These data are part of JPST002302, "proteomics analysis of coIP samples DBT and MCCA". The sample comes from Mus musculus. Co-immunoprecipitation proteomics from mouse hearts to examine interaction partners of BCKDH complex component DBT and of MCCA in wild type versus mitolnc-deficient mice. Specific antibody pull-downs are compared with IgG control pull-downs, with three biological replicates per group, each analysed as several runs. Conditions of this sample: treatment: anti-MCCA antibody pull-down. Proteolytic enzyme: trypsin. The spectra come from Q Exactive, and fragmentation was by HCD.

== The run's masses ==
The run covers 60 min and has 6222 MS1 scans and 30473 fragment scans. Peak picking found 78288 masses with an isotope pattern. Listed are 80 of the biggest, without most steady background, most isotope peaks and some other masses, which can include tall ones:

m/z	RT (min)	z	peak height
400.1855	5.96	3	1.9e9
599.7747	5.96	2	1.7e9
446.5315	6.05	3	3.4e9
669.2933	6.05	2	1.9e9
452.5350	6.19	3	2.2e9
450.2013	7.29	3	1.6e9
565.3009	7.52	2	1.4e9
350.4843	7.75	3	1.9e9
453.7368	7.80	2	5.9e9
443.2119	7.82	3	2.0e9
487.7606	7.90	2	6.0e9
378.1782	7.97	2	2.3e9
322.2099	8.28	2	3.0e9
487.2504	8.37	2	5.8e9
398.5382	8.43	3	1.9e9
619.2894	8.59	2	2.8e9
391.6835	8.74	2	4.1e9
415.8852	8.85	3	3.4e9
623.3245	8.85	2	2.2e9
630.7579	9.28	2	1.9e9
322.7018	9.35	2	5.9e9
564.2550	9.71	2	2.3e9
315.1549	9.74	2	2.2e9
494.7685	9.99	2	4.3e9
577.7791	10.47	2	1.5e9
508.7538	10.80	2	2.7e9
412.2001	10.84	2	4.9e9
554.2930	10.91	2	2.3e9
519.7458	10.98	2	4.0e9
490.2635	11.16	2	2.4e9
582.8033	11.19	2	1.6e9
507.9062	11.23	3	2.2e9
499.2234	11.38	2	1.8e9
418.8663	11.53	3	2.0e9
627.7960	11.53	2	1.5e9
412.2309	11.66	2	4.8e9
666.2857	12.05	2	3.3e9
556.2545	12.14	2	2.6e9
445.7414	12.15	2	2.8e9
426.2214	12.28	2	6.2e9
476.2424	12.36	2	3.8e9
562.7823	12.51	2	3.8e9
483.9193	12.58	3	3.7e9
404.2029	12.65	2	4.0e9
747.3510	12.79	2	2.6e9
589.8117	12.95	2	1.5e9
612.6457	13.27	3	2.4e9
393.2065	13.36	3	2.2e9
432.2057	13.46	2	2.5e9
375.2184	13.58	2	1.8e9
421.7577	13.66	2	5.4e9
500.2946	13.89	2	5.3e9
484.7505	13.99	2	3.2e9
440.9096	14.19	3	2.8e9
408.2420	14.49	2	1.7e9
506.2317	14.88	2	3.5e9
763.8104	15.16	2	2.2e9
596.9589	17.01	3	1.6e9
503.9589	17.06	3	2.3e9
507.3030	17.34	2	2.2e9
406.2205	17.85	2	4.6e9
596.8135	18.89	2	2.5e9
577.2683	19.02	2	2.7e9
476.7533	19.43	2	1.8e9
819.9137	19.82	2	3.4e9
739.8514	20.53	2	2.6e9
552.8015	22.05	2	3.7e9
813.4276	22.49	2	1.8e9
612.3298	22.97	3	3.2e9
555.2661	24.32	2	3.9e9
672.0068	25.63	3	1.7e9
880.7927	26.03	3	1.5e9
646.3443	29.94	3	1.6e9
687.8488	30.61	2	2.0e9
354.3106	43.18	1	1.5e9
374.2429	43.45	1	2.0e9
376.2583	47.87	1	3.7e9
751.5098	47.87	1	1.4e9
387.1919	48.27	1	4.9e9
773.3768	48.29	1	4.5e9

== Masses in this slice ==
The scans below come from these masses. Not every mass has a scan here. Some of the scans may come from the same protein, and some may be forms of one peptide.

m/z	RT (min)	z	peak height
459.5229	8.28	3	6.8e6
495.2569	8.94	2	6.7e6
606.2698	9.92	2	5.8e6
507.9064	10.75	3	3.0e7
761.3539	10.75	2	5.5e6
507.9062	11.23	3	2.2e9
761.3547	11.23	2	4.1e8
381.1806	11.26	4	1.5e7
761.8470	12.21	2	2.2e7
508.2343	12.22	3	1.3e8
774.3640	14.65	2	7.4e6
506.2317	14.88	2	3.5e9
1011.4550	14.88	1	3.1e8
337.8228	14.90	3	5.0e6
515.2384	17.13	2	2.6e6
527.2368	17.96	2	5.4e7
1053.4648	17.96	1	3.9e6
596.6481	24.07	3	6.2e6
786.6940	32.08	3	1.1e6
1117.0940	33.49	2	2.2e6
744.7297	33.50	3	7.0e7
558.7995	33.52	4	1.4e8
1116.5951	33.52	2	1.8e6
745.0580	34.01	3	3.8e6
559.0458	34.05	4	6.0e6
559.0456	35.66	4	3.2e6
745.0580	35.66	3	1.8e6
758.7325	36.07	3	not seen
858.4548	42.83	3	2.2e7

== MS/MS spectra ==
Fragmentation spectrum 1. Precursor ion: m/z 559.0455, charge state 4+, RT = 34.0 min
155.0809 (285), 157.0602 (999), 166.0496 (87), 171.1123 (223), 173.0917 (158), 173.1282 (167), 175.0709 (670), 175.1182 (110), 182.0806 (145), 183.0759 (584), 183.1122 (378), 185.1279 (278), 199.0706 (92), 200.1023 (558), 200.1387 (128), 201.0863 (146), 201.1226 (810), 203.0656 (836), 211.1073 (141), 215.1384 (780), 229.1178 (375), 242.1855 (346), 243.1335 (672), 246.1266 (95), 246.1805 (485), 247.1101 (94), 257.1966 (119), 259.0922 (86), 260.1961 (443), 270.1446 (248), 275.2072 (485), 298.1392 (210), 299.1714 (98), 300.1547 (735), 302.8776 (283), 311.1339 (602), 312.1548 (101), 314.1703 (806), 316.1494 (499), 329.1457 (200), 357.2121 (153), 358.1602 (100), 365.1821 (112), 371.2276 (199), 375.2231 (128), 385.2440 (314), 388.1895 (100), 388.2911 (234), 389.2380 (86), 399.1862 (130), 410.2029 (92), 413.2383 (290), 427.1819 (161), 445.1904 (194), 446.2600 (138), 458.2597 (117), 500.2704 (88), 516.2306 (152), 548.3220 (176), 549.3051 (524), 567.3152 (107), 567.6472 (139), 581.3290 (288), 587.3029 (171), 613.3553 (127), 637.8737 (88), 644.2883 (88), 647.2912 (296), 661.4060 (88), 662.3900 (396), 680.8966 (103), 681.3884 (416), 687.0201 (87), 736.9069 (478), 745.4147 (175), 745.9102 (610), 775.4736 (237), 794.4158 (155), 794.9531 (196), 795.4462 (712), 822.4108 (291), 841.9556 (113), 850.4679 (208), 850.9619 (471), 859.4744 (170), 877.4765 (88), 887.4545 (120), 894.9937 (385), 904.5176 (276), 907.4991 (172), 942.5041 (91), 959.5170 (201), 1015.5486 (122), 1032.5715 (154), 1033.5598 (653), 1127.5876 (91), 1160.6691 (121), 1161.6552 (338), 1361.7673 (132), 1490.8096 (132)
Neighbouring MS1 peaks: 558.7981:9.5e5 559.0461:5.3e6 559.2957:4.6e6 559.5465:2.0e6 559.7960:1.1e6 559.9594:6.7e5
Match: no peptide assigned

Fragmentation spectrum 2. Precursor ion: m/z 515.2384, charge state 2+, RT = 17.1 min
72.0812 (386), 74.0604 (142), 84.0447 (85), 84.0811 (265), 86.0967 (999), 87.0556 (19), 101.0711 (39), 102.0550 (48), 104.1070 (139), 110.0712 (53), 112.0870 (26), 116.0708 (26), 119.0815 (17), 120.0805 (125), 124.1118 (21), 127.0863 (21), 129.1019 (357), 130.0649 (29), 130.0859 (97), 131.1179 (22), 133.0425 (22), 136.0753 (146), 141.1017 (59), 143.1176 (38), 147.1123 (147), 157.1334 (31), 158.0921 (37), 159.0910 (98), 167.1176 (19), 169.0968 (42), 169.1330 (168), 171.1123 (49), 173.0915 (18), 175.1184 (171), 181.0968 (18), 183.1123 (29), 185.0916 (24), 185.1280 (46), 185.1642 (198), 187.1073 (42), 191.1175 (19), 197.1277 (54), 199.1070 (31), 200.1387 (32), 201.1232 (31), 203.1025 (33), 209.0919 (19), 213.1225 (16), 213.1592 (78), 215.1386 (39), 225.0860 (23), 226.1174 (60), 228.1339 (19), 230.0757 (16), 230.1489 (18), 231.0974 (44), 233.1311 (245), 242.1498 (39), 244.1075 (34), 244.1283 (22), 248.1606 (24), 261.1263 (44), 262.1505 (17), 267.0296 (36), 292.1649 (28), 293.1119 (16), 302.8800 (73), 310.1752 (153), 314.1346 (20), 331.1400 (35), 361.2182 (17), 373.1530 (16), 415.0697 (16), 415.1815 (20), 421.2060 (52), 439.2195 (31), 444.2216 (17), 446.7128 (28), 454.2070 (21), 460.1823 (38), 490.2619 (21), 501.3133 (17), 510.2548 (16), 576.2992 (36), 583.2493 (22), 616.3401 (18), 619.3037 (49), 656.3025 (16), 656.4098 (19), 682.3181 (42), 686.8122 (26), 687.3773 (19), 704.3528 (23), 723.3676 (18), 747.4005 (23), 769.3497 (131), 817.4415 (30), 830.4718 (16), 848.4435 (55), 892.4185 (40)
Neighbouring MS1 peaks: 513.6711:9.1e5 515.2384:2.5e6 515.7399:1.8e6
Match: M(ox)LSGWEYK, very high
Source protein: Nebulette (Nebl, B7ZCI2)
Fragment assignments: 86.0967 (Imm-L/I), 129.1019 (y1-H2O), 84.0811 (Imm-K-NH3), 233.1311 (a2), 310.1752 (y2), 147.1123 (y1), 136.0753 (Imm-Y), 769.3497 (y6), 159.0910 (Imm-W), 130.0859 (y1-NH3), 84.0447 (Imm-E-H2O), 197.1277 (b2-CH4SO), 421.2060 (y3-H2O), 102.0550 (Imm-E), 261.1263 (b2), 682.3181 (y5), 460.1823 (int(SGWE)), 331.1400 (int(SGW)), 439.2195 (y3), 292.1649 (y2-H2O), 444.2216 (int(LSGW)), 656.3025 (b6-CH4SO), 373.1530 (int(GWE))

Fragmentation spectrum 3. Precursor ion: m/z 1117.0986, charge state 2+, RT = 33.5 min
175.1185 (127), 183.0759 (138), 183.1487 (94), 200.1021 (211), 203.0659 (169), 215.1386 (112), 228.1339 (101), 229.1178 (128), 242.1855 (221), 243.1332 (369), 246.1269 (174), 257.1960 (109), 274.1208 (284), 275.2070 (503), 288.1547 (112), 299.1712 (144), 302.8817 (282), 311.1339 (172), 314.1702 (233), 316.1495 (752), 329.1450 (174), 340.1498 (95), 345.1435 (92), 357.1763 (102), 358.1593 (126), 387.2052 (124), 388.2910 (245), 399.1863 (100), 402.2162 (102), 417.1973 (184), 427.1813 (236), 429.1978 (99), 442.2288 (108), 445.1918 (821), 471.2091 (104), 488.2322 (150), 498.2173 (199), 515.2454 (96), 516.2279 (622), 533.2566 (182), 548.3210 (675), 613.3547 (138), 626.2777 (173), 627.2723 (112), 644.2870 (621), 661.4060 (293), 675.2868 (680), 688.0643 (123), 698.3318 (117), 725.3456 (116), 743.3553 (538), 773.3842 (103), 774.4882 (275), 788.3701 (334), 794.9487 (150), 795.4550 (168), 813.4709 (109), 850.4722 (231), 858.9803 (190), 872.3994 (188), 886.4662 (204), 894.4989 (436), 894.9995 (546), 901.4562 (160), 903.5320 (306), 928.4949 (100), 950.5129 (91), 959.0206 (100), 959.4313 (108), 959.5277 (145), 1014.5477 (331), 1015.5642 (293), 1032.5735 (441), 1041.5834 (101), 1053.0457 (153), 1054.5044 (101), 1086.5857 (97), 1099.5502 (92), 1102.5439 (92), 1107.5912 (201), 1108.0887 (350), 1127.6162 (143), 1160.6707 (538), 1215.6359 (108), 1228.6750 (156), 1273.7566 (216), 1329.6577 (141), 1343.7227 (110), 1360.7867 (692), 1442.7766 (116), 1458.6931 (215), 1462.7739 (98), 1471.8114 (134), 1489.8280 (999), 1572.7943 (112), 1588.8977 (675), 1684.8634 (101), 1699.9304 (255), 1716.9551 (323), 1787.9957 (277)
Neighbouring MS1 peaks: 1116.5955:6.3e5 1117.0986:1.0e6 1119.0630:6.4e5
Match: SDLEAQVESLKEELLC(cam)LKK at M+1, very high
Fragment assignments: 1489.8280 (y12), 445.1918 (b4), 316.1495 (b3), 1360.7867 (y11), 548.3210 (y4), 1588.8977 (y13), 516.2279 (b5), 644.2870 (b6), 894.9995 (y15++ M+1), 1160.6707 (y9), 743.3553 (b7), 275.2070 (y2), 1032.5735 (y8), 894.4989 (y15++), 243.1332 (int(LE)), 1108.0887 (precursor-NH3++), 1716.9551 (y14), 903.5320 (y7), 1015.5642 (y17++), 661.4060 (y5), 274.1208 (int(LC(cam))), 1787.9957 (y15), 774.4882 (y6), 1699.9304 (y14-NH3), 388.2910 (y3), 427.1813 (b4-H2O), 314.1702 (int(LEA)), 850.4722 (y14-NH3++), 242.1855 (int(LK)), 1273.7566 (y10), 1458.6931 (b13), 200.1021 (int(AQ)), 1107.5912 (precursor-H2O++), 498.2173 (b5-H2O), 858.9803 (y14++), 872.3994 (b8), 417.1973 (a4), 246.1269 (int(LC(cam)-CO)), 329.1450 (int(EAQ)), 626.2777 (b6-H2O), 311.1339 (int(EAQ-H2O)), 203.0659 (b2), 795.4550 (y13++ M+1), 488.2322 (a5), 794.9487 (y13++), 959.5277 (y16++ M+1), 299.1712 (int(AQV)), 1329.6577 (b12), 1471.8114 (y12-H2O), 229.1178 (int(DL)), 358.1593 (int(DLE)), 387.2052 (int(LLC(cam))), 725.3456 (b7-H2O), 215.1386 (int(LE-CO)), 288.1547 (a3), 257.1960 (y2-H2O), 959.4313 (b9), 442.2288 (int(LEAQ)), 402.2162 (int(C(cam)LK)), 357.1763 (int(QVE)), 228.1339 (int(QV)), 1684.8634 (b15), 1054.5044 (b10-H2O), 959.0206 (y16++), 429.1978 (int(DLEA)), 340.1498 (int(DLE-H2O)), 950.5129 (y16-NH3++)

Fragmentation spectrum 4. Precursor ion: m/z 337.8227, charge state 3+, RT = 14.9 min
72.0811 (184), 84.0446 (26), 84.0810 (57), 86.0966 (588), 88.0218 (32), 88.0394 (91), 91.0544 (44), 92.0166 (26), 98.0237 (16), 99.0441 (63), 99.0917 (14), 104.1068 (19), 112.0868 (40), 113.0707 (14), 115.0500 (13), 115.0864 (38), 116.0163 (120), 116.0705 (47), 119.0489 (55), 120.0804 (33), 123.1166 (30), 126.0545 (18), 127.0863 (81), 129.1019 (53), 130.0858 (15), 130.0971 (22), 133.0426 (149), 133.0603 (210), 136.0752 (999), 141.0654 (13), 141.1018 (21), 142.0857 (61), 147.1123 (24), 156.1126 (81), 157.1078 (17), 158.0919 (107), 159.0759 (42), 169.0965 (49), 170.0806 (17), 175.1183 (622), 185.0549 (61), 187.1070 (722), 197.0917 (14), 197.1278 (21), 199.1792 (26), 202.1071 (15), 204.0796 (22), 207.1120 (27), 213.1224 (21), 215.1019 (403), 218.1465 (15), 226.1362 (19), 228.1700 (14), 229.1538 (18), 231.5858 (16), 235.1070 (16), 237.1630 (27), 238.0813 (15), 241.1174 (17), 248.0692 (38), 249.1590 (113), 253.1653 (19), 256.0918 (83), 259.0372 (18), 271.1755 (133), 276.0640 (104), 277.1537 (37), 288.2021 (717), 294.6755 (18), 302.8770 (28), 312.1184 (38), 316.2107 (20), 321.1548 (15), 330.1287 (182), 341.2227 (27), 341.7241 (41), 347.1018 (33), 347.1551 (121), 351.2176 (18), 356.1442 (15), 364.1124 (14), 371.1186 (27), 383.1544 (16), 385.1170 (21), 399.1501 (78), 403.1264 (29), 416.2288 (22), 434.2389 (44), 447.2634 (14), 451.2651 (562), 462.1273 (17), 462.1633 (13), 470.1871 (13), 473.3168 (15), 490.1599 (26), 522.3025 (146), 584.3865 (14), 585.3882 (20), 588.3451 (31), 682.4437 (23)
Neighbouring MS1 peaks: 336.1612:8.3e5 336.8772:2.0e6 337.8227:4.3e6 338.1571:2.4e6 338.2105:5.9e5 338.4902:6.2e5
Match: DVDC(cam)AYLR, very high
Fragment assignments: 136.0752 (Imm-Y), 187.1070 (a2), 288.2021 (y2), 175.1183 (y1), 86.0966 (Imm-L/I), 451.2651 (y3), 215.1019 (b2), 72.0811 (Imm-V), 330.1287 (b3), 133.0426 (Imm-C(cam)), 522.3025 (y4), 271.1755 (y2-NH3), 249.1590 (int(YL-CO)), 158.0919 (y1-NH3), 276.0640 (int(DC(cam))), 88.0394 (a1), 434.2389 (y3-NH3), 112.0868 (Imm-R-NH3), 312.1184 (b3-H2O), 248.0692 (int(DC(cam)-CO)), 277.1537 (int(YL)), 347.1018 (int(DC(cam)A)), 207.1120 (int(AY-CO)), 490.1599 (b4), 226.1362 (y3++), 157.1078 (y1-H2O), 235.1070 (int(AY)), 197.0917 (b2-H2O), 462.1633 (a4)

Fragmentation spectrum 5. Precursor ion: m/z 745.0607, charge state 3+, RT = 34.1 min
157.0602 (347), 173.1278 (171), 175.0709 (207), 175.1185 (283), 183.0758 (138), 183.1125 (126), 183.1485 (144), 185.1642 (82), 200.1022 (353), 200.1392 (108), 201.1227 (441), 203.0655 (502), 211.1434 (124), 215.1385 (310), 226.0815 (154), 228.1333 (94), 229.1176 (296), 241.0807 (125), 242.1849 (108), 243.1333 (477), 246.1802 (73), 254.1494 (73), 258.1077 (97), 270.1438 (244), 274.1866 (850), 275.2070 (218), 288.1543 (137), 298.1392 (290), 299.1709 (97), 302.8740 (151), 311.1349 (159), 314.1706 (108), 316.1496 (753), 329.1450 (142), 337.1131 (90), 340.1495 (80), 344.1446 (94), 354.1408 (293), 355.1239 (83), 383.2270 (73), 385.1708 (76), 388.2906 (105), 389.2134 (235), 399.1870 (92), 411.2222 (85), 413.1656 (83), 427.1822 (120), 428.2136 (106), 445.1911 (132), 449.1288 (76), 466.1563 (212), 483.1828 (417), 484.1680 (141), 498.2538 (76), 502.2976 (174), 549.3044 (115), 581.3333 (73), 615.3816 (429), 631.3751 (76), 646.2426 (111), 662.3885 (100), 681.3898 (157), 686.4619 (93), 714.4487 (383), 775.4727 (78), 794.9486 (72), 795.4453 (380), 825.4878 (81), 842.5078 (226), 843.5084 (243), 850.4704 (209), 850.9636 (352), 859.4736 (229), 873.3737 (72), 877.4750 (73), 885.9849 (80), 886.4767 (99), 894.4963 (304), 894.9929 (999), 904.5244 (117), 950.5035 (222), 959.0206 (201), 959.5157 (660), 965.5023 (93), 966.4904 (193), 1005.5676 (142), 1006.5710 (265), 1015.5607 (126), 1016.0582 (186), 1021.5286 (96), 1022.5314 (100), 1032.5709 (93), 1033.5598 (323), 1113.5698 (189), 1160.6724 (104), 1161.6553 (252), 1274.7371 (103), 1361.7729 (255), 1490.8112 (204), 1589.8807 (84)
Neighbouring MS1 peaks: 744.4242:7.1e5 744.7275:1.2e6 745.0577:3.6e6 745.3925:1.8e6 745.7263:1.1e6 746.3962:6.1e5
Match: unassigned

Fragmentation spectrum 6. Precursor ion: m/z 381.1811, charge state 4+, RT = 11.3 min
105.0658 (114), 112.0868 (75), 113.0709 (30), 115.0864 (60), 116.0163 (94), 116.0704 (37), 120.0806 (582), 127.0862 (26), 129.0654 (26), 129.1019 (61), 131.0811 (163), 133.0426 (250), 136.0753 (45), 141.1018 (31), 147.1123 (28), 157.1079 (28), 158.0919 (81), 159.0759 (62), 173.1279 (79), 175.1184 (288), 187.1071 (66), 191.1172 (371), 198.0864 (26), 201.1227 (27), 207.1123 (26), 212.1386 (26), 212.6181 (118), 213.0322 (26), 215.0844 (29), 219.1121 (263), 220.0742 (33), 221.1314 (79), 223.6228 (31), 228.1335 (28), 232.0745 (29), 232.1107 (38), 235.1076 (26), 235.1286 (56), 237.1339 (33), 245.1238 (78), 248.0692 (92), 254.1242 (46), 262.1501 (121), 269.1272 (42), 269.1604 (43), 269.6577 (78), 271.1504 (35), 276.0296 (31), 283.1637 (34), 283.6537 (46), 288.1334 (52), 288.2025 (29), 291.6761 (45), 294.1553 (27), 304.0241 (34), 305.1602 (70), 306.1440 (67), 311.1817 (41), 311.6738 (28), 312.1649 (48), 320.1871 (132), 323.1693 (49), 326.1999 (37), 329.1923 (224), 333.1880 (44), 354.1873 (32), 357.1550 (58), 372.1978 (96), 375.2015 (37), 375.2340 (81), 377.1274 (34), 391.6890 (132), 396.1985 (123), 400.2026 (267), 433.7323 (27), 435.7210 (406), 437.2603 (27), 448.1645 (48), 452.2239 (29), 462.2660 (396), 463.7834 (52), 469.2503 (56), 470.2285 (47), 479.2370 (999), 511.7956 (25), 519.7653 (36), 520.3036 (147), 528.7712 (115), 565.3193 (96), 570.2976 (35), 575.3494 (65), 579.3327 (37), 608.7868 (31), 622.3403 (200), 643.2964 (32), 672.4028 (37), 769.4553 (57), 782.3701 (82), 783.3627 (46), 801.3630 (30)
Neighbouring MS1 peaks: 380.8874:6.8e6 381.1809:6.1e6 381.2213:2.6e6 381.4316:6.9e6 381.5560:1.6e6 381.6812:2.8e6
Match: AFSC(cam)VSAC(cam)GPRPGR, very high
Fragment assignments: 479.2370 (y9++), 120.0806 (Imm-F), 435.7210 (y8++), 191.1172 (a2), 175.1184 (y1), 400.2026 (y7++), 219.1121 (b2), 133.0426 (Imm-C(cam)), 329.1923 (y3), 622.3403 (y6-NH3), 131.0811 (int(SA-CO)), 391.6890 (y7-NH3++), 320.1871 (y6++), 528.7712 (y10++), 565.3193 (y5-NH3), 248.0692 (int(SC(cam))), 782.3701 (y7-NH3), 158.0919 (y1-NH3), 112.0868 (Imm-R-NH3), 306.1440 (b3), 187.1071 (int(VS)), 159.0759 (int(SA)), 288.1334 (b3-H2O), 448.1645 (b4-H2O), 312.1649 (y3-NH3), 470.2285 (y9-H2O++), 291.6761 (y5++), 311.1817 (y3-H2O), 519.7653 (y10-H2O++), 283.1637 (y5-NH3++), 220.0742 (int(SC(cam)-CO)), 643.2964 (y12-H2O++), 608.7868 (y11++), 232.0745 (int(AC(cam))), 157.1079 (y1-H2O), 311.6738 (y6-NH3++), 207.1123 (int(FS-CO)), 235.1076 (int(FS))
Probably mixed in: TNRPPLSLSR [z=3] - 262.1501 (y2), 372.1978 (b3), 375.2340 (y3), 462.2660 (y4), 469.2503 (b4), 575.3494 (y5), 672.4028 (y6), 769.4553 (y7)

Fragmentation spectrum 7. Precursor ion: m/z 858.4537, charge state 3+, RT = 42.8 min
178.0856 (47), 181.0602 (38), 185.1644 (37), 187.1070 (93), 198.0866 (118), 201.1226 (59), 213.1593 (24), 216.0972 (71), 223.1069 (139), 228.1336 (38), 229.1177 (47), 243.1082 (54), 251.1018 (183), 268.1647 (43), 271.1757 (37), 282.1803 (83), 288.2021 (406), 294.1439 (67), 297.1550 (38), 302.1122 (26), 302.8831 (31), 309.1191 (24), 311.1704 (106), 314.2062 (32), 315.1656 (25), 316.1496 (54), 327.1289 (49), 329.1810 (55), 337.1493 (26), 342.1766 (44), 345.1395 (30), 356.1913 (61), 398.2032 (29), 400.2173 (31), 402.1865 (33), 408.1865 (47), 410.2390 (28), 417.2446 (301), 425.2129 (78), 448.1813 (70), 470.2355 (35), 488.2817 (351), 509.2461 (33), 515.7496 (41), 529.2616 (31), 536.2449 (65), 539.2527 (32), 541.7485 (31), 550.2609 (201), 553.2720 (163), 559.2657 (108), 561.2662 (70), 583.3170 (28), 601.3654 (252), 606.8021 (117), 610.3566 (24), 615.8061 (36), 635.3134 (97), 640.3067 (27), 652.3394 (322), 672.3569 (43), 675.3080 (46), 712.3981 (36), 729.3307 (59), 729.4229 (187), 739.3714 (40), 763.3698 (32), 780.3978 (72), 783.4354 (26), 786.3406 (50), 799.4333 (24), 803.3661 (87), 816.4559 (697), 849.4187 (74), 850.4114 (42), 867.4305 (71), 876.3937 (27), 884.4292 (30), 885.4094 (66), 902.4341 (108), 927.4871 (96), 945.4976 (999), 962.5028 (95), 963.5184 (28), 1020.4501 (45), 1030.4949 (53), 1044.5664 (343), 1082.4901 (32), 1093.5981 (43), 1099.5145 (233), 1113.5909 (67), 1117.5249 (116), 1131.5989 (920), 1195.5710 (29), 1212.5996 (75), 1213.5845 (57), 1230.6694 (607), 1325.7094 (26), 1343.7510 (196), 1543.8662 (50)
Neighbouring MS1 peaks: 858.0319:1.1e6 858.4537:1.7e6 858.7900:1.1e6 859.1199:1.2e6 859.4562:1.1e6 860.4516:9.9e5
Match: SIGATLTDVDDLIFK(cam)LAYYEIR, very low
Source protein: Intermembrane lipid transfer protein VPS13C (Vps13c, Q8BX70), if the peptide is right
Fragment assignments: 288.2021 (y2), 417.2446 (y3), 311.1704 (b4-H2O), 927.4871 (y7), 201.1226 (b2), 329.1810 (b4), 271.1757 (y2-NH3), 400.2173 (y3-NH3)

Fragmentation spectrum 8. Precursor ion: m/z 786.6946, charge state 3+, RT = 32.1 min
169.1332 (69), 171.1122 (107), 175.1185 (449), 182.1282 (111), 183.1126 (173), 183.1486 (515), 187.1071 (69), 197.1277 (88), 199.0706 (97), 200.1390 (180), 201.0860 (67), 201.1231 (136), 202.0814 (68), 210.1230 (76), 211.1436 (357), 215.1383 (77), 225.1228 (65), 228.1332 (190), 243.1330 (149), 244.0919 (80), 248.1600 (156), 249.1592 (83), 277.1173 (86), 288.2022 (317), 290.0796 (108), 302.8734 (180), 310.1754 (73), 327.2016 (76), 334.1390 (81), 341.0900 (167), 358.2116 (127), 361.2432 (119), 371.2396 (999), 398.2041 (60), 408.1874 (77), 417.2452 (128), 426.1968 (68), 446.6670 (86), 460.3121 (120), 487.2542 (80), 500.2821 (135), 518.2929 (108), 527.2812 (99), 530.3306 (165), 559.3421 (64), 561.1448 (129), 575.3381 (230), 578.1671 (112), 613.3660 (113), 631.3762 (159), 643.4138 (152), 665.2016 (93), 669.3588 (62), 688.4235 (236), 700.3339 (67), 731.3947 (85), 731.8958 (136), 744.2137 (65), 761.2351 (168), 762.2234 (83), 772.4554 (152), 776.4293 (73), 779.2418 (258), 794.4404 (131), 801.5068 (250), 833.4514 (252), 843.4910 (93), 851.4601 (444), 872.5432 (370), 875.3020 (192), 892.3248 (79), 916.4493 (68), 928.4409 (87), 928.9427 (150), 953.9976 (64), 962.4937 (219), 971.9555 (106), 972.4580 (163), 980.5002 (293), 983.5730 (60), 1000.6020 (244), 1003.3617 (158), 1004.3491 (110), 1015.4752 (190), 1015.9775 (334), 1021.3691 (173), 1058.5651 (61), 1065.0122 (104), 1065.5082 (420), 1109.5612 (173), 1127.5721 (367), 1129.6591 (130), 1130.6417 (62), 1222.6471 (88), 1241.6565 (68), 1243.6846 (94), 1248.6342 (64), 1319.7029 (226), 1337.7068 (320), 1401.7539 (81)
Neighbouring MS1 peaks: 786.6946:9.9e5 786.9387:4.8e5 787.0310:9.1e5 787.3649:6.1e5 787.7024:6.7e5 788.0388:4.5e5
Match: no confident match

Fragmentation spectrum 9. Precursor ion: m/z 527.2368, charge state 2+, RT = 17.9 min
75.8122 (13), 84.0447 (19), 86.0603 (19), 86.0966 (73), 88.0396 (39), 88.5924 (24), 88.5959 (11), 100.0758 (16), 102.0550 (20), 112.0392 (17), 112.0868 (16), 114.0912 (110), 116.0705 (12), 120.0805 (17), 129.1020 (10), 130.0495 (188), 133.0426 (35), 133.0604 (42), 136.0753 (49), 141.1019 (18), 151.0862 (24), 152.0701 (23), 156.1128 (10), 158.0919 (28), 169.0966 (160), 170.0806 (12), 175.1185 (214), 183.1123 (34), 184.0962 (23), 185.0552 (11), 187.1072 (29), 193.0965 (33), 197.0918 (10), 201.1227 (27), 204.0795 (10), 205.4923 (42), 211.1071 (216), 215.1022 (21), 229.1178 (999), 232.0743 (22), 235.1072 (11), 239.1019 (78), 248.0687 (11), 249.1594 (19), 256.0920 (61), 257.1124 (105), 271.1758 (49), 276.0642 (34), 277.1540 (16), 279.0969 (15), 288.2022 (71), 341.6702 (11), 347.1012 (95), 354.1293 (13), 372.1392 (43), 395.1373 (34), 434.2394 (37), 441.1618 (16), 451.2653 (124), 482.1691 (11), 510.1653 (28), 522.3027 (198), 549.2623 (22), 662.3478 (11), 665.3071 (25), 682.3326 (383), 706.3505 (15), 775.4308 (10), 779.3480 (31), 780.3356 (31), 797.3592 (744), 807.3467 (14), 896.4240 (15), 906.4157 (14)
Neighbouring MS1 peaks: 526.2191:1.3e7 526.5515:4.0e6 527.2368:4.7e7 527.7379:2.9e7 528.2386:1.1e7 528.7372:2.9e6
Compared with scan 4, this peptide measures about 42.01 Da heavier. Recurring here: that scan's y1, y2, y3 and y4. Shifted by that mass: that scan's b2 to 257.1124, b3 to 372.1392.
Match: (ac)-DVDC(cam)AYLR, high
Fragment assignments: 229.1178 (a2), 797.3592 (y6), 682.3326 (y5), 175.1185 (y1), 522.3027 (y4), 130.0495 (a1), 451.2653 (y3), 257.1124 (b2), 347.1012 (int(DC(cam)A)), 239.1019 (b2-H2O), 86.0966 (Imm-L/I), 288.2022 (y2), 271.1758 (y2-NH3), 136.0753 (Imm-Y), 372.1392 (b3), 88.0396 (Imm-D), 434.2394 (y3-NH3), 133.0426 (Imm-C(cam)), 395.1373 (int(C(cam)AY)), 276.0642 (int(DC(cam))), 779.3480 (y6-H2O), 780.3356 (y6-NH3), 187.1072 (int(VD-CO)), 510.1653 (int(DC(cam)AY)), 158.0919 (y1-NH3), 665.3071 (y5-NH3), 232.0743 (int(C(cam)A)), 215.1022 (int(VD)), 249.1594 (int(YL-CO)), 277.1540 (int(YL)), 112.0868 (Imm-R-NH3), 896.4240 (y7), 354.1293 (b3-H2O), 248.0687 (int(DC(cam)-CO)), 341.6702 (y5++), 235.1072 (int(AY)), 204.0795 (int(C(cam)A-CO))

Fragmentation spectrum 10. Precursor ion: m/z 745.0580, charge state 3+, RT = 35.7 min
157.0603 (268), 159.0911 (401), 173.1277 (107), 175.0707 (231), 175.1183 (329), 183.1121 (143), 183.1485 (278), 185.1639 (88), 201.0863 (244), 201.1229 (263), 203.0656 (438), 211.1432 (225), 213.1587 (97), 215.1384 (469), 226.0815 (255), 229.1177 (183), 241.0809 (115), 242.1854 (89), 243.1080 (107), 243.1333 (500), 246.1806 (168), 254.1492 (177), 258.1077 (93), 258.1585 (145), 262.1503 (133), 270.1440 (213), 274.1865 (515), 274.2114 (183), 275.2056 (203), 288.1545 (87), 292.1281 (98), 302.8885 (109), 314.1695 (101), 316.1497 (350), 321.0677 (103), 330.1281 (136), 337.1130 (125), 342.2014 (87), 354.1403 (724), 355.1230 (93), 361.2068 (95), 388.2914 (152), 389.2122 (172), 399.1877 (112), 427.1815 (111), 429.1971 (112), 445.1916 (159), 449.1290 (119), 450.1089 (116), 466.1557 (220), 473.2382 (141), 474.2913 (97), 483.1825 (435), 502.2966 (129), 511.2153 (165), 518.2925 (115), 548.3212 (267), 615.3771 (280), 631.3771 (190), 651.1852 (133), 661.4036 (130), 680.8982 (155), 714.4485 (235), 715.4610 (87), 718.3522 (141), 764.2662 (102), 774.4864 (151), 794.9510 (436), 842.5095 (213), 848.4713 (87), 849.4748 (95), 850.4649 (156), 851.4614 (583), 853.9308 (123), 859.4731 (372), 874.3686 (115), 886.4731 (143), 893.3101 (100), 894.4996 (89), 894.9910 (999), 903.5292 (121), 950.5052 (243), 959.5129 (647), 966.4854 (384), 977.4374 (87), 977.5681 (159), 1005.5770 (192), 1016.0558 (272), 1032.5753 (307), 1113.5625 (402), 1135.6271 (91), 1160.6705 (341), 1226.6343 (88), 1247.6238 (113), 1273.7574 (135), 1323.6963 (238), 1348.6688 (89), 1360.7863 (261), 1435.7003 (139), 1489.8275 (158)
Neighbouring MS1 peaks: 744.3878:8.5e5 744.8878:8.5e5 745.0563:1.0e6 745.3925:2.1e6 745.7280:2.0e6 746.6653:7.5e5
Match: SDLEAQ(deam)VESLKEELLC(cam)LKK, very high
Fragment assignments: 894.9910 (y15++), 959.5129 (y16++), 203.0656 (b2), 794.9510 (y13++), 859.4731 (y14++), 316.1497 (b3), 1160.6705 (y9), 1032.5753 (y8), 1016.0558 (y17++), 548.3212 (y4), 1360.7863 (y11), 950.5052 (y16-H2O++), 175.0707 (a2), 275.2056 (y2), 445.1916 (b4), 1489.8275 (y12), 850.4649 (y14-H2O++), 680.8982 (y11++), 388.2914 (y3), 774.4864 (y6), 886.4731 (y15-NH3++), 330.1281 (int(EAQ(deam))), 1273.7574 (y10), 661.4036 (y5), 903.5292 (y7), 429.1971 (int(DLEA)), 427.1815 (b4-H2O), 314.1695 (int(LEA)), 288.1545 (a3)

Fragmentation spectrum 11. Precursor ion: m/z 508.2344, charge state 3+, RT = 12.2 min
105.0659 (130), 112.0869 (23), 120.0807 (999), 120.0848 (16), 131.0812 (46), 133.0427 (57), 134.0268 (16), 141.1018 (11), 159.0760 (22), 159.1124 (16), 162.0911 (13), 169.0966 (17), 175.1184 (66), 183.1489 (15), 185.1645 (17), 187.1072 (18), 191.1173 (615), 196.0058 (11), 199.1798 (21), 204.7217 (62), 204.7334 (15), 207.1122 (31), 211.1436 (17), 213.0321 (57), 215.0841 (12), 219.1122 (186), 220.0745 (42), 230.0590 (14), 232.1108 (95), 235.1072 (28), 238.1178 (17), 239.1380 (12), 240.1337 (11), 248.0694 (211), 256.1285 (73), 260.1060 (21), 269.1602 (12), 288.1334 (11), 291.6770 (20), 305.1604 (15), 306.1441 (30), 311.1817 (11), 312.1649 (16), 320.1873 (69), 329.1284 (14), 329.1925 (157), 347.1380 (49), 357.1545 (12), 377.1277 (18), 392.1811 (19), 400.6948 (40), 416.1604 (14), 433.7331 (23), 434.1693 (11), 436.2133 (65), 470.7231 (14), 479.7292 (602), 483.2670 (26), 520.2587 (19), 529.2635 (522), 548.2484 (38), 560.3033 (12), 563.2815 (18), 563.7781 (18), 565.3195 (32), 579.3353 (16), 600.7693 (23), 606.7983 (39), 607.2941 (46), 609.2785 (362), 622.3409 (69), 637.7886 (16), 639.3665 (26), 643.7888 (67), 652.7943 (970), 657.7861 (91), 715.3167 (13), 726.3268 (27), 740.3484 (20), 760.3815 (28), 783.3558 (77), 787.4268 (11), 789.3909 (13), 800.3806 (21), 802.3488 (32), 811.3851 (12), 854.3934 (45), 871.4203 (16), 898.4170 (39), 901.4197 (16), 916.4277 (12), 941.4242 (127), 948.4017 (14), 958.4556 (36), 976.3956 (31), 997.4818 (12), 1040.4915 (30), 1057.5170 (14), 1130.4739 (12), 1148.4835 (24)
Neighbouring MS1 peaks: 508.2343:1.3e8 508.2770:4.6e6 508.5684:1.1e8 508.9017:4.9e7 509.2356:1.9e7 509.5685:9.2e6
Match: unknown

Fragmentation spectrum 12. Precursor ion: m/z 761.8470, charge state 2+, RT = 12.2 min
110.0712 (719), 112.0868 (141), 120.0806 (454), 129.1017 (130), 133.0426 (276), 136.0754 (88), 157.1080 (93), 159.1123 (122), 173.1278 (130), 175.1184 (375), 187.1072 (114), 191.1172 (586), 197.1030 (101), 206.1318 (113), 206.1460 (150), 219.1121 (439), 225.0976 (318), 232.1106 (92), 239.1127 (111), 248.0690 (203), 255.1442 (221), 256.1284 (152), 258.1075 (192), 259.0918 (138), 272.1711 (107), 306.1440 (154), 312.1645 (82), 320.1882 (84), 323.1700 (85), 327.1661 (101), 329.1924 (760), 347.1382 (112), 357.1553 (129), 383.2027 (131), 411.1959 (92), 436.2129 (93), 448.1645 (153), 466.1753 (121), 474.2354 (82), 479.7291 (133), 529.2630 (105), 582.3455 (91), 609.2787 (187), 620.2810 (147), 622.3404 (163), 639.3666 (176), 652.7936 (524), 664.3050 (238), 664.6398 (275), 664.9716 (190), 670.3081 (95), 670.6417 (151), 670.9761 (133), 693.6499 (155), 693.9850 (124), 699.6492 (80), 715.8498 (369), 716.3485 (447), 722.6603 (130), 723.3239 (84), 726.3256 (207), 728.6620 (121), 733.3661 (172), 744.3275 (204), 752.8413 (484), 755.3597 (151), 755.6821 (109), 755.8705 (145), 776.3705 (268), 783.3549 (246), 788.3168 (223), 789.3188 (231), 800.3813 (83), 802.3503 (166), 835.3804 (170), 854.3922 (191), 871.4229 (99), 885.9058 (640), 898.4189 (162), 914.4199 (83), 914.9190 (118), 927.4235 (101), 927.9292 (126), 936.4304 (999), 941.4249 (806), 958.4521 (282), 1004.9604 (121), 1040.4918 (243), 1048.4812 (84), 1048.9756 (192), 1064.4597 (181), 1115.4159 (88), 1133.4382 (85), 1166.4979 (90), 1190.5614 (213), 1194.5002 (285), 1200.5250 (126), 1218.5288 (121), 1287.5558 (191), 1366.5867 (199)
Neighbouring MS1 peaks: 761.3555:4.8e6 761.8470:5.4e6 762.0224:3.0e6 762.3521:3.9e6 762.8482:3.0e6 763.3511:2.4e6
Match: unknown

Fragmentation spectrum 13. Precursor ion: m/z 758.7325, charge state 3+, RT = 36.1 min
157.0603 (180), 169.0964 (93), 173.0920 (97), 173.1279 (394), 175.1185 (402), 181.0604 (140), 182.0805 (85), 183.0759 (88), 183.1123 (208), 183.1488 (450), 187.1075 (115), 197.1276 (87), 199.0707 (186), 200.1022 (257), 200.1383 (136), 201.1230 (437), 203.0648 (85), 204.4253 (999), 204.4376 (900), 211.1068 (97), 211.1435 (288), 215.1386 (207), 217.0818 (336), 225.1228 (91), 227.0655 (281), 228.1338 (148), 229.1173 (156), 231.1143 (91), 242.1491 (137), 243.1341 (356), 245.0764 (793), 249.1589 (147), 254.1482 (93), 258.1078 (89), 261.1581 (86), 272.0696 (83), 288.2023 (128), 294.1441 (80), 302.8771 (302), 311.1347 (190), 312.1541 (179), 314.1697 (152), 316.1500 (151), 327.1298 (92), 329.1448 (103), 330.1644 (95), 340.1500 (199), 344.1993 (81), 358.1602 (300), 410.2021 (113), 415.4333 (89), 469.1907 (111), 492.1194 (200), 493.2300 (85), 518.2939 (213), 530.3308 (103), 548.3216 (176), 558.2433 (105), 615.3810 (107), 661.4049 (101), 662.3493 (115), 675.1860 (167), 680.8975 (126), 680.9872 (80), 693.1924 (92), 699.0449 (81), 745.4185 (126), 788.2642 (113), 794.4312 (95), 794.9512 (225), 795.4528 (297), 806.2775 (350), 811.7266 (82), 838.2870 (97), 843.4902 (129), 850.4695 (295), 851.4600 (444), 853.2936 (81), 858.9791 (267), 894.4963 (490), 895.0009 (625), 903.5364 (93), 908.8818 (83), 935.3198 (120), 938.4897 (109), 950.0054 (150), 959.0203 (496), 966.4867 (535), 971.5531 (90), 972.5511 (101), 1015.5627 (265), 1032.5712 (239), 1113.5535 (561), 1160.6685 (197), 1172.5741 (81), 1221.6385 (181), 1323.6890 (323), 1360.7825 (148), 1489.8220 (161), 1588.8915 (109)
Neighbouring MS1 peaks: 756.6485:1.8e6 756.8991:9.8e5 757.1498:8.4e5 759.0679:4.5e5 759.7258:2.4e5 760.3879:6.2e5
Against scan 10, the neutral mass is about 41.02 Da heavier. The peaks in common include that scan's y5, y7, y8, y9, y11, y11++, y12 and y13++.
Match: (ac)-SDLEAQVESLKEELLC(cam)LKK, low
Fragment assignments: 245.0764 (b2), 895.0009 (y15++ M+1), 959.0203 (y16++), 894.4963 (y15++), 217.0818 (a2), 358.1602 (b3), 795.4528 (y13++ M+1), 850.4695 (y14-NH3++), 227.0655 (b2-H2O), 858.9791 (y14++), 1015.5627 (y17++), 1032.5712 (y8), 794.9512 (y13++), 340.1500 (b3-H2O), 1160.6685 (y9), 311.1347 (int(EAQ-H2O)), 548.3216 (y4), 1489.8220 (y12), 314.1697 (int(LEA)), 316.1500 (int(VES)), 950.0054 (y16-H2O++), 1360.7825 (y11), 680.8975 (y11++), 745.4185 (y12++), 469.1907 (b4-H2O), 1588.8915 (y13), 558.2433 (b5), 329.1448 (int(EAQ)), 661.4049 (y5), 330.1644 (a3), 903.5364 (y7)

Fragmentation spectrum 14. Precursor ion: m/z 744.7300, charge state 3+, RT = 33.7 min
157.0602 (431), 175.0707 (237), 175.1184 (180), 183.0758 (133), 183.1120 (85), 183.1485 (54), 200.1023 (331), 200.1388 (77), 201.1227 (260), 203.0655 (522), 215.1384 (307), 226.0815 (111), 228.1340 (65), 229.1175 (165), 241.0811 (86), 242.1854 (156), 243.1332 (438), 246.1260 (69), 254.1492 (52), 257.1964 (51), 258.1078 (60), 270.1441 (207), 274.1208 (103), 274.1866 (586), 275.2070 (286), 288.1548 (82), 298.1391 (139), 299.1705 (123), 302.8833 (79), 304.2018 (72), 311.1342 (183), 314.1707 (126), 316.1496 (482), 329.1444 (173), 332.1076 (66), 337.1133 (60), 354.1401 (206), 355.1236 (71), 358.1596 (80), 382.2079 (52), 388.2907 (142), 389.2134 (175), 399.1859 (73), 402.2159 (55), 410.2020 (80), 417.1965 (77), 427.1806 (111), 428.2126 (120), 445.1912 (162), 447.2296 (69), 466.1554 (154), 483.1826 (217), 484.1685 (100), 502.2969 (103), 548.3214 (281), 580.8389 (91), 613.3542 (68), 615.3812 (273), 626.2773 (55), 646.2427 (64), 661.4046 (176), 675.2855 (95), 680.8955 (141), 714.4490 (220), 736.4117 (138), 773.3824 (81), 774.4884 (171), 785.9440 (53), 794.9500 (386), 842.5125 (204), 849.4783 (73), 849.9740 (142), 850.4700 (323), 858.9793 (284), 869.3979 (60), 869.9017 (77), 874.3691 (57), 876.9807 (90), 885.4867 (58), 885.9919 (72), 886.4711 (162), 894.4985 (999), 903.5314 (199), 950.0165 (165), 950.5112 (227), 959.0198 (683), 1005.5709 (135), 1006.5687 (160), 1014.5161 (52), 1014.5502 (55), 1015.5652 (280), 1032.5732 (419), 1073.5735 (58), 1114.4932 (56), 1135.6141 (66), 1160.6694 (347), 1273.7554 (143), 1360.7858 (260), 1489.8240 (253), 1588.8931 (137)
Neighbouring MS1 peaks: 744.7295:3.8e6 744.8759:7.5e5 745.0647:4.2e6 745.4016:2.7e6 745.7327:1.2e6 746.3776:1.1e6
Compared with scan 10, the neutral mass is about 0.98 Da lighter. The peaks in common include scan 10's y7, y8, y9, y10, y11, y11++, y12 and y13++. Shifted by that mass, divided by the ion's charge: scan 10's y14++ to 858.9793, y15++ to 894.4985, y16++ to 959.0198, y17++ to 1015.5652.
Match: SDLEAQVESLKEELLC(cam)LKK, very high
Fragment assignments: 894.4985 (y15++), 959.0198 (y16++), 203.0655 (b2), 316.1496 (b3), 243.1332 (int(LE)), 1032.5732 (y8), 794.9500 (y13++), 1160.6694 (y9), 200.1023 (int(AQ)), 850.4700 (y14-NH3++), 215.1384 (int(LE-CO)), 275.2070 (y2), 858.9793 (y14++), 548.3214 (y4), 1015.5652 (y17++), 1360.7858 (y11), 201.1227 (int(SL)), 1489.8240 (y12), 175.0707 (a2), 950.5112 (y16-NH3++), 903.5314 (y7), 311.1342 (int(EAQ-H2O)), 661.4046 (y5), 329.1444 (int(EAQ)), 774.4884 (y6), 950.0165 (y16-H2O++), 229.1175 (int(DL)), 445.1912 (b4), 242.1854 (int(LK)), 1273.7554 (y10), 388.2907 (y3), 849.9740 (y14-H2O++), 680.8955 (y11++), 298.1391 (b3-H2O), 736.4117 (y12-H2O++), 1588.8931 (y13), 314.1707 (int(LEA)), 299.1705 (int(AQV)), 428.2126 (int(EAQV)), 427.1806 (b4-H2O), 274.1208 (int(LC(cam))), 580.8389 (y9++), 183.1120 (int(SL-H2O)), 288.1548 (a3), 358.1596 (int(DLE)), 200.1388 (int(QV-CO)), 417.1965 (a4), 885.9919 (y15-NH3++), 246.1260 (int(LC(cam)-CO)), 228.1340 (int(QV)), 885.4867 (y15-H2O++), 626.2773 (b6-H2O), 402.2159 (int(C(cam)LK)), 785.9440 (y13-H2O++), 257.1964 (y2-H2O)

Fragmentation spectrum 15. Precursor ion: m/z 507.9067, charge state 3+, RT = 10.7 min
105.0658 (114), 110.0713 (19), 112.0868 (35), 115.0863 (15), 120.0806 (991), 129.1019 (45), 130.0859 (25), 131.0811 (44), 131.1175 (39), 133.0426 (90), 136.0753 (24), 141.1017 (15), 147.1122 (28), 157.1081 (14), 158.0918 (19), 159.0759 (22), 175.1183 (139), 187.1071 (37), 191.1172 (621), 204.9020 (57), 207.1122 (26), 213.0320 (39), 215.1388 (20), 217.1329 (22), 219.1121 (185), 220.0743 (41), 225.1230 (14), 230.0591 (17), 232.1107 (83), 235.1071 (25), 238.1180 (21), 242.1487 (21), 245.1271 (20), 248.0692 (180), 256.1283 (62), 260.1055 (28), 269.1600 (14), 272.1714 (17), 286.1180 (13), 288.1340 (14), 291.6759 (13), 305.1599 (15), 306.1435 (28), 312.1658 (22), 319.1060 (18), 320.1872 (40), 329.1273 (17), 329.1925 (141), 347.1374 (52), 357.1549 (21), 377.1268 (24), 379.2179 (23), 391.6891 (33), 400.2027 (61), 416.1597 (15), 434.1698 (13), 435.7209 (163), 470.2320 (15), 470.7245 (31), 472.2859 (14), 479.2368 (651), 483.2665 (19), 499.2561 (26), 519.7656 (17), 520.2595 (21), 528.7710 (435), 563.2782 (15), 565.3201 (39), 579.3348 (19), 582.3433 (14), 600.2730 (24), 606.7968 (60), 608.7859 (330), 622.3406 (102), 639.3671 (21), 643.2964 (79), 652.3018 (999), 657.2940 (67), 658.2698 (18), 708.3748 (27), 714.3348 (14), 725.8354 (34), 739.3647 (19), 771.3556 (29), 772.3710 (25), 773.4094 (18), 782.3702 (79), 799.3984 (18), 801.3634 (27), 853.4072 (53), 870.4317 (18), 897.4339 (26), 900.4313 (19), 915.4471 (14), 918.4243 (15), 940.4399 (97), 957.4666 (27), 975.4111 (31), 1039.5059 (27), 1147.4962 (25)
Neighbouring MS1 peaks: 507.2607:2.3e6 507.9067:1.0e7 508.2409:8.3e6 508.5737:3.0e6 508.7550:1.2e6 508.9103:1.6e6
Same neutral mass as scan 6, at another charge. Shared peaks include scan 6's y3, y5++, y6++, y7++, y8++, y9++, y10++ and y11++.
Match: AFSC(cam)VSAC(cam)GPRPGR, very high
Fragment assignments: 652.3018 (y12++), 120.0806 (Imm-F), 479.2368 (y9++), 191.1172 (a2), 528.7710 (y10++), 608.7859 (y11++), 219.1121 (b2), 248.0692 (int(SC(cam))), 435.7209 (y8++), 329.1925 (y3), 175.1183 (y1), 622.3406 (y6-NH3), 940.4399 (y9-NH3), 133.0426 (Imm-C(cam)), 232.1107 (int(C(cam)V-CO)), 782.3702 (y7-NH3), 643.2964 (y12-H2O++), 400.2027 (y7++), 853.4072 (y8-NH3), 347.1374 (int(SC(cam)V)), 131.0811 (int(SA-CO)), 220.0743 (int(SC(cam)-CO)), 320.1872 (y6++), 565.3201 (y5-NH3), 187.1071 (int(VS)), 112.0868 (Imm-R-NH3), 725.8354 (y13++), 391.6891 (y7-NH3++), 470.7245 (y9-NH3++), 260.1055 (int(C(cam)V)), 306.1435 (b3), 1039.5059 (y10-NH3), 957.4666 (y9), 207.1122 (int(FS-CO)), 235.1071 (int(FS)), 600.2730 (y11-NH3++), 312.1658 (y3-NH3), 159.0759 (int(SA)), 639.3671 (y6), 520.2595 (y10-NH3++), 158.0918 (y1-NH3), 319.1060 (int(SAC(cam))), 799.3984 (y7), 870.4317 (y8), 519.7656 (y10-H2O++), 329.1273 (int(SC(cam)V-H2O)), 230.0591 (int(SC(cam)-H2O)), 470.2320 (y9-H2O++), 288.1340 (b3-H2O), 157.1081 (y1-H2O), 582.3433 (y5), 434.1698 (int(SC(cam)VS)), 291.6759 (y5++)

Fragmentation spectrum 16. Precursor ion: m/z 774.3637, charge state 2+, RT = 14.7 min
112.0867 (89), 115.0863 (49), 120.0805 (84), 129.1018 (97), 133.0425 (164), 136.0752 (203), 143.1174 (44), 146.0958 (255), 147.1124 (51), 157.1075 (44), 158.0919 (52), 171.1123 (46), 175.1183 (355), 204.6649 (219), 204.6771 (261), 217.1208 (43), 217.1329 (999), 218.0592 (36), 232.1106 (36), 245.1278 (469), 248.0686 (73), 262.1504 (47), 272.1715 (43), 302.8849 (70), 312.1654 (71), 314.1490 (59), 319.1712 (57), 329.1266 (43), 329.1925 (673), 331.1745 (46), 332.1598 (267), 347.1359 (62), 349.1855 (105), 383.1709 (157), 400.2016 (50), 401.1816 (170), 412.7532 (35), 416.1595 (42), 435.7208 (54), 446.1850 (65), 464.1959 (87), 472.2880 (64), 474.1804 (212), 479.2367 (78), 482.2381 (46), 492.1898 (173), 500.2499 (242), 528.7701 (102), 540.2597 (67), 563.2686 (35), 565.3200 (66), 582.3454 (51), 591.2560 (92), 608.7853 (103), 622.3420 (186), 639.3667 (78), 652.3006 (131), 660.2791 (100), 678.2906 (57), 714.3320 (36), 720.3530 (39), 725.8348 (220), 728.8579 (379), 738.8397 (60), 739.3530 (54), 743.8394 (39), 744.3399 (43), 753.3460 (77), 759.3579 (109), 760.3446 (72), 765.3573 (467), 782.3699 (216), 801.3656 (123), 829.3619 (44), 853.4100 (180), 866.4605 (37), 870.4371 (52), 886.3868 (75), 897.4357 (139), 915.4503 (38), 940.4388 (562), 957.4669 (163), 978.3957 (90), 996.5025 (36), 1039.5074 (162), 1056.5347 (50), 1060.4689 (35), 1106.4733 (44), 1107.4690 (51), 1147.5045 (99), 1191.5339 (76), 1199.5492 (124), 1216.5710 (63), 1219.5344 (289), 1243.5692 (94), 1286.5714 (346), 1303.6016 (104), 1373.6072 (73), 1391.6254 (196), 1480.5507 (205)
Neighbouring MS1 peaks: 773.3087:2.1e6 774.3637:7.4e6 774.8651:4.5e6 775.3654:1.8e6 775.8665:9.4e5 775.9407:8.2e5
Relative to scan 15, the neutral mass is about 26.01 Da heavier. Shared peaks include that scan's y8, y8++, y9, y9++, y10++, y11++, y12++ and y13++. Shifted by that mass: that scan's b2 to 245.1278, b3 to 332.1598.
Match: (+26)-AFSC(cam)VSAC(cam)GPRPGR, high
Fragment assignments: 217.1329 (a2), 329.1925 (y3), 940.4388 (y9-NH3), 245.1278 (b2), 765.3573 (precursor-H2O++), 175.1183 (y1), 1286.5714 (y12-NH3), 1219.5344 (b11), 332.1598 (b3), 725.8348 (y13++), 782.3699 (y7-NH3), 474.1804 (b4-H2O), 622.3420 (y6-NH3), 853.4100 (y8-NH3), 492.1898 (b4), 133.0425 (Imm-C(cam)), 957.4669 (y9), 1039.5074 (y10-NH3), 652.3006 (y12++), 1303.6016 (y12), 608.7853 (y11++), 528.7701 (y10++), 660.2791 (b6-H2O), 591.2560 (b5), 112.0867 (Imm-R-NH3), 464.1959 (a4), 120.0805 (Imm-F), 479.2367 (y9++), 639.3667 (y6), 1191.5339 (a11), 248.0686 (int(SC(cam))), 1373.6072 (b13), 312.1654 (y3-NH3), 565.3200 (y5-NH3), 1216.5710 (y11), 347.1359 (int(SC(cam)V)), 314.1490 (b3-H2O), 678.2906 (b6), 435.7208 (y8++), 870.4371 (y8), 158.0919 (y1-NH3), 582.3454 (y5), 1056.5347 (y10), 400.2016 (y7++), 157.1075 (y1-H2O), 329.1266 (int(SC(cam)V-H2O)), 218.0592 (int(C(cam)G))

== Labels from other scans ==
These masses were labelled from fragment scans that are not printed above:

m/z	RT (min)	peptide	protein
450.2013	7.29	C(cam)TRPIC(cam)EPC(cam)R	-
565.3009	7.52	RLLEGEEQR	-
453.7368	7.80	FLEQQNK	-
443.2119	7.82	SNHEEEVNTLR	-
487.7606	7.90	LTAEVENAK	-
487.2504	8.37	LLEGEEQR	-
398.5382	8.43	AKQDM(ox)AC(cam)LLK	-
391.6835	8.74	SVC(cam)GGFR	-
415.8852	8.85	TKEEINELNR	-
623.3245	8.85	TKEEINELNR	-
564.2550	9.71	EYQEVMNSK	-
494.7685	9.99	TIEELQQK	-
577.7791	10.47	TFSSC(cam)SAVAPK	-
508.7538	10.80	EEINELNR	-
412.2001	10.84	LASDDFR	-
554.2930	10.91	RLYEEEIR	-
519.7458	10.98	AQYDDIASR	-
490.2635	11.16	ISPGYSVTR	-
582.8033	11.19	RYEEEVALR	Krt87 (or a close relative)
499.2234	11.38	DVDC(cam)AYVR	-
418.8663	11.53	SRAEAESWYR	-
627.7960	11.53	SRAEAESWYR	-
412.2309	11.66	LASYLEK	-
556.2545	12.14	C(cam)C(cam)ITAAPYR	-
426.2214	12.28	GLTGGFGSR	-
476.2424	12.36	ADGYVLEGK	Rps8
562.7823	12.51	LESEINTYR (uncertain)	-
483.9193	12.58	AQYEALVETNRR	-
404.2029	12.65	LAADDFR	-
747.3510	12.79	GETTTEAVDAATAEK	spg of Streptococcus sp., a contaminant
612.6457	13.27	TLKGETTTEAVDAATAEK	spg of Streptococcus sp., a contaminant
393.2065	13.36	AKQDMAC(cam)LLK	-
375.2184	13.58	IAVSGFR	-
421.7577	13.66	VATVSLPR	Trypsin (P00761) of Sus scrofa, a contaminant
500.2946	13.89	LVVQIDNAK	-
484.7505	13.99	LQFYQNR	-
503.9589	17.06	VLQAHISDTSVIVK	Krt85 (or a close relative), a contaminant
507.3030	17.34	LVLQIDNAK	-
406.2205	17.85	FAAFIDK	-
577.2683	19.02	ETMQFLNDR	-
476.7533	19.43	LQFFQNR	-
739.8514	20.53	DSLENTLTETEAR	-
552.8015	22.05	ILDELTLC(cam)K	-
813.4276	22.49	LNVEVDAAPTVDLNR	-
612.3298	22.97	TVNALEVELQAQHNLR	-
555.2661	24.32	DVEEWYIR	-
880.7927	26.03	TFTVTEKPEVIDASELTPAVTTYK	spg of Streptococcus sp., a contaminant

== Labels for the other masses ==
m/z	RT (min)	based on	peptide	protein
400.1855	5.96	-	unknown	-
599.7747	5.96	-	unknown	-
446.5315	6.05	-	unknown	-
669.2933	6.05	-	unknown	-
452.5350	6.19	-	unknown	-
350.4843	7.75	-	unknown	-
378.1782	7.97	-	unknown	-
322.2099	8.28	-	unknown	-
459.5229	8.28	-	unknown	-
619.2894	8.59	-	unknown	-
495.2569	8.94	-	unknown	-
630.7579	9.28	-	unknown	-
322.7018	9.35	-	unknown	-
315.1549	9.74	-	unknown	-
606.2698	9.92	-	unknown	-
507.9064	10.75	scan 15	AFSC(cam)VSAC(cam)GPRPGR	-
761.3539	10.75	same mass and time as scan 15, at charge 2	AFSC(cam)VSAC(cam)GPRPGR	-
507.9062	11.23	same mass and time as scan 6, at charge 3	AFSC(cam)VSAC(cam)GPRPGR	-
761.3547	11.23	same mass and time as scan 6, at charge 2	AFSC(cam)VSAC(cam)GPRPGR	-
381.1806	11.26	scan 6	AFSC(cam)VSAC(cam)GPRPGR	-
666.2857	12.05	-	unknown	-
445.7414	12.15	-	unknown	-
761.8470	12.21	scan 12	unknown	-
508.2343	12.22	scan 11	unknown	-
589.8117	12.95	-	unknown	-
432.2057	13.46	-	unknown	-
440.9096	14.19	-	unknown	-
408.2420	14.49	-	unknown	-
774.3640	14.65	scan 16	(+26)-AFSC(cam)VSAC(cam)GPRPGR	-
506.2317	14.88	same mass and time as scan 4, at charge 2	DVDC(cam)AYLR	-
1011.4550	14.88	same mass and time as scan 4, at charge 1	DVDC(cam)AYLR	-
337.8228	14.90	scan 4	DVDC(cam)AYLR	-
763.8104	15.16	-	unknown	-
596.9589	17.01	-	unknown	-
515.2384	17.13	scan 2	M(ox)LSGWEYK	Nebl
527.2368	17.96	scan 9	(ac)-DVDC(cam)AYLR	-
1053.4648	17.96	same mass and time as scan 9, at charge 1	(ac)-DVDC(cam)AYLR	-
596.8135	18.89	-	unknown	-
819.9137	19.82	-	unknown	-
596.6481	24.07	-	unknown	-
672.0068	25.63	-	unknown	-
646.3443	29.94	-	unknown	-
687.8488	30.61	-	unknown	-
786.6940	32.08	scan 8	unknown	-
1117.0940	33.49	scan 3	SDLEAQVESLKEELLC(cam)LKK at M+1	-
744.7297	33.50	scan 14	SDLEAQVESLKEELLC(cam)LKK	-
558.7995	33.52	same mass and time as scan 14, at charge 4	SDLEAQVESLKEELLC(cam)LKK	-
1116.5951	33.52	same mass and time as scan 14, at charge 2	SDLEAQVESLKEELLC(cam)LKK	-
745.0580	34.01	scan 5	unknown	-
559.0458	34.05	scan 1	unknown	-
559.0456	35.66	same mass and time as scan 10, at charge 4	SDLEAQ(deam)VESLKEELLC(cam)LKK	-
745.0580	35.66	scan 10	SDLEAQ(deam)VESLKEELLC(cam)LKK	-
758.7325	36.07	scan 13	(ac)-SDLEAQVESLKEELLC(cam)LKK (uncertain)	-
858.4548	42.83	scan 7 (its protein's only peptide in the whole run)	SIGATLTDVDDLIFK(cam)LAYYEIR (only a guess)	Vps13c, if the peptide is right (rests on one peptide)
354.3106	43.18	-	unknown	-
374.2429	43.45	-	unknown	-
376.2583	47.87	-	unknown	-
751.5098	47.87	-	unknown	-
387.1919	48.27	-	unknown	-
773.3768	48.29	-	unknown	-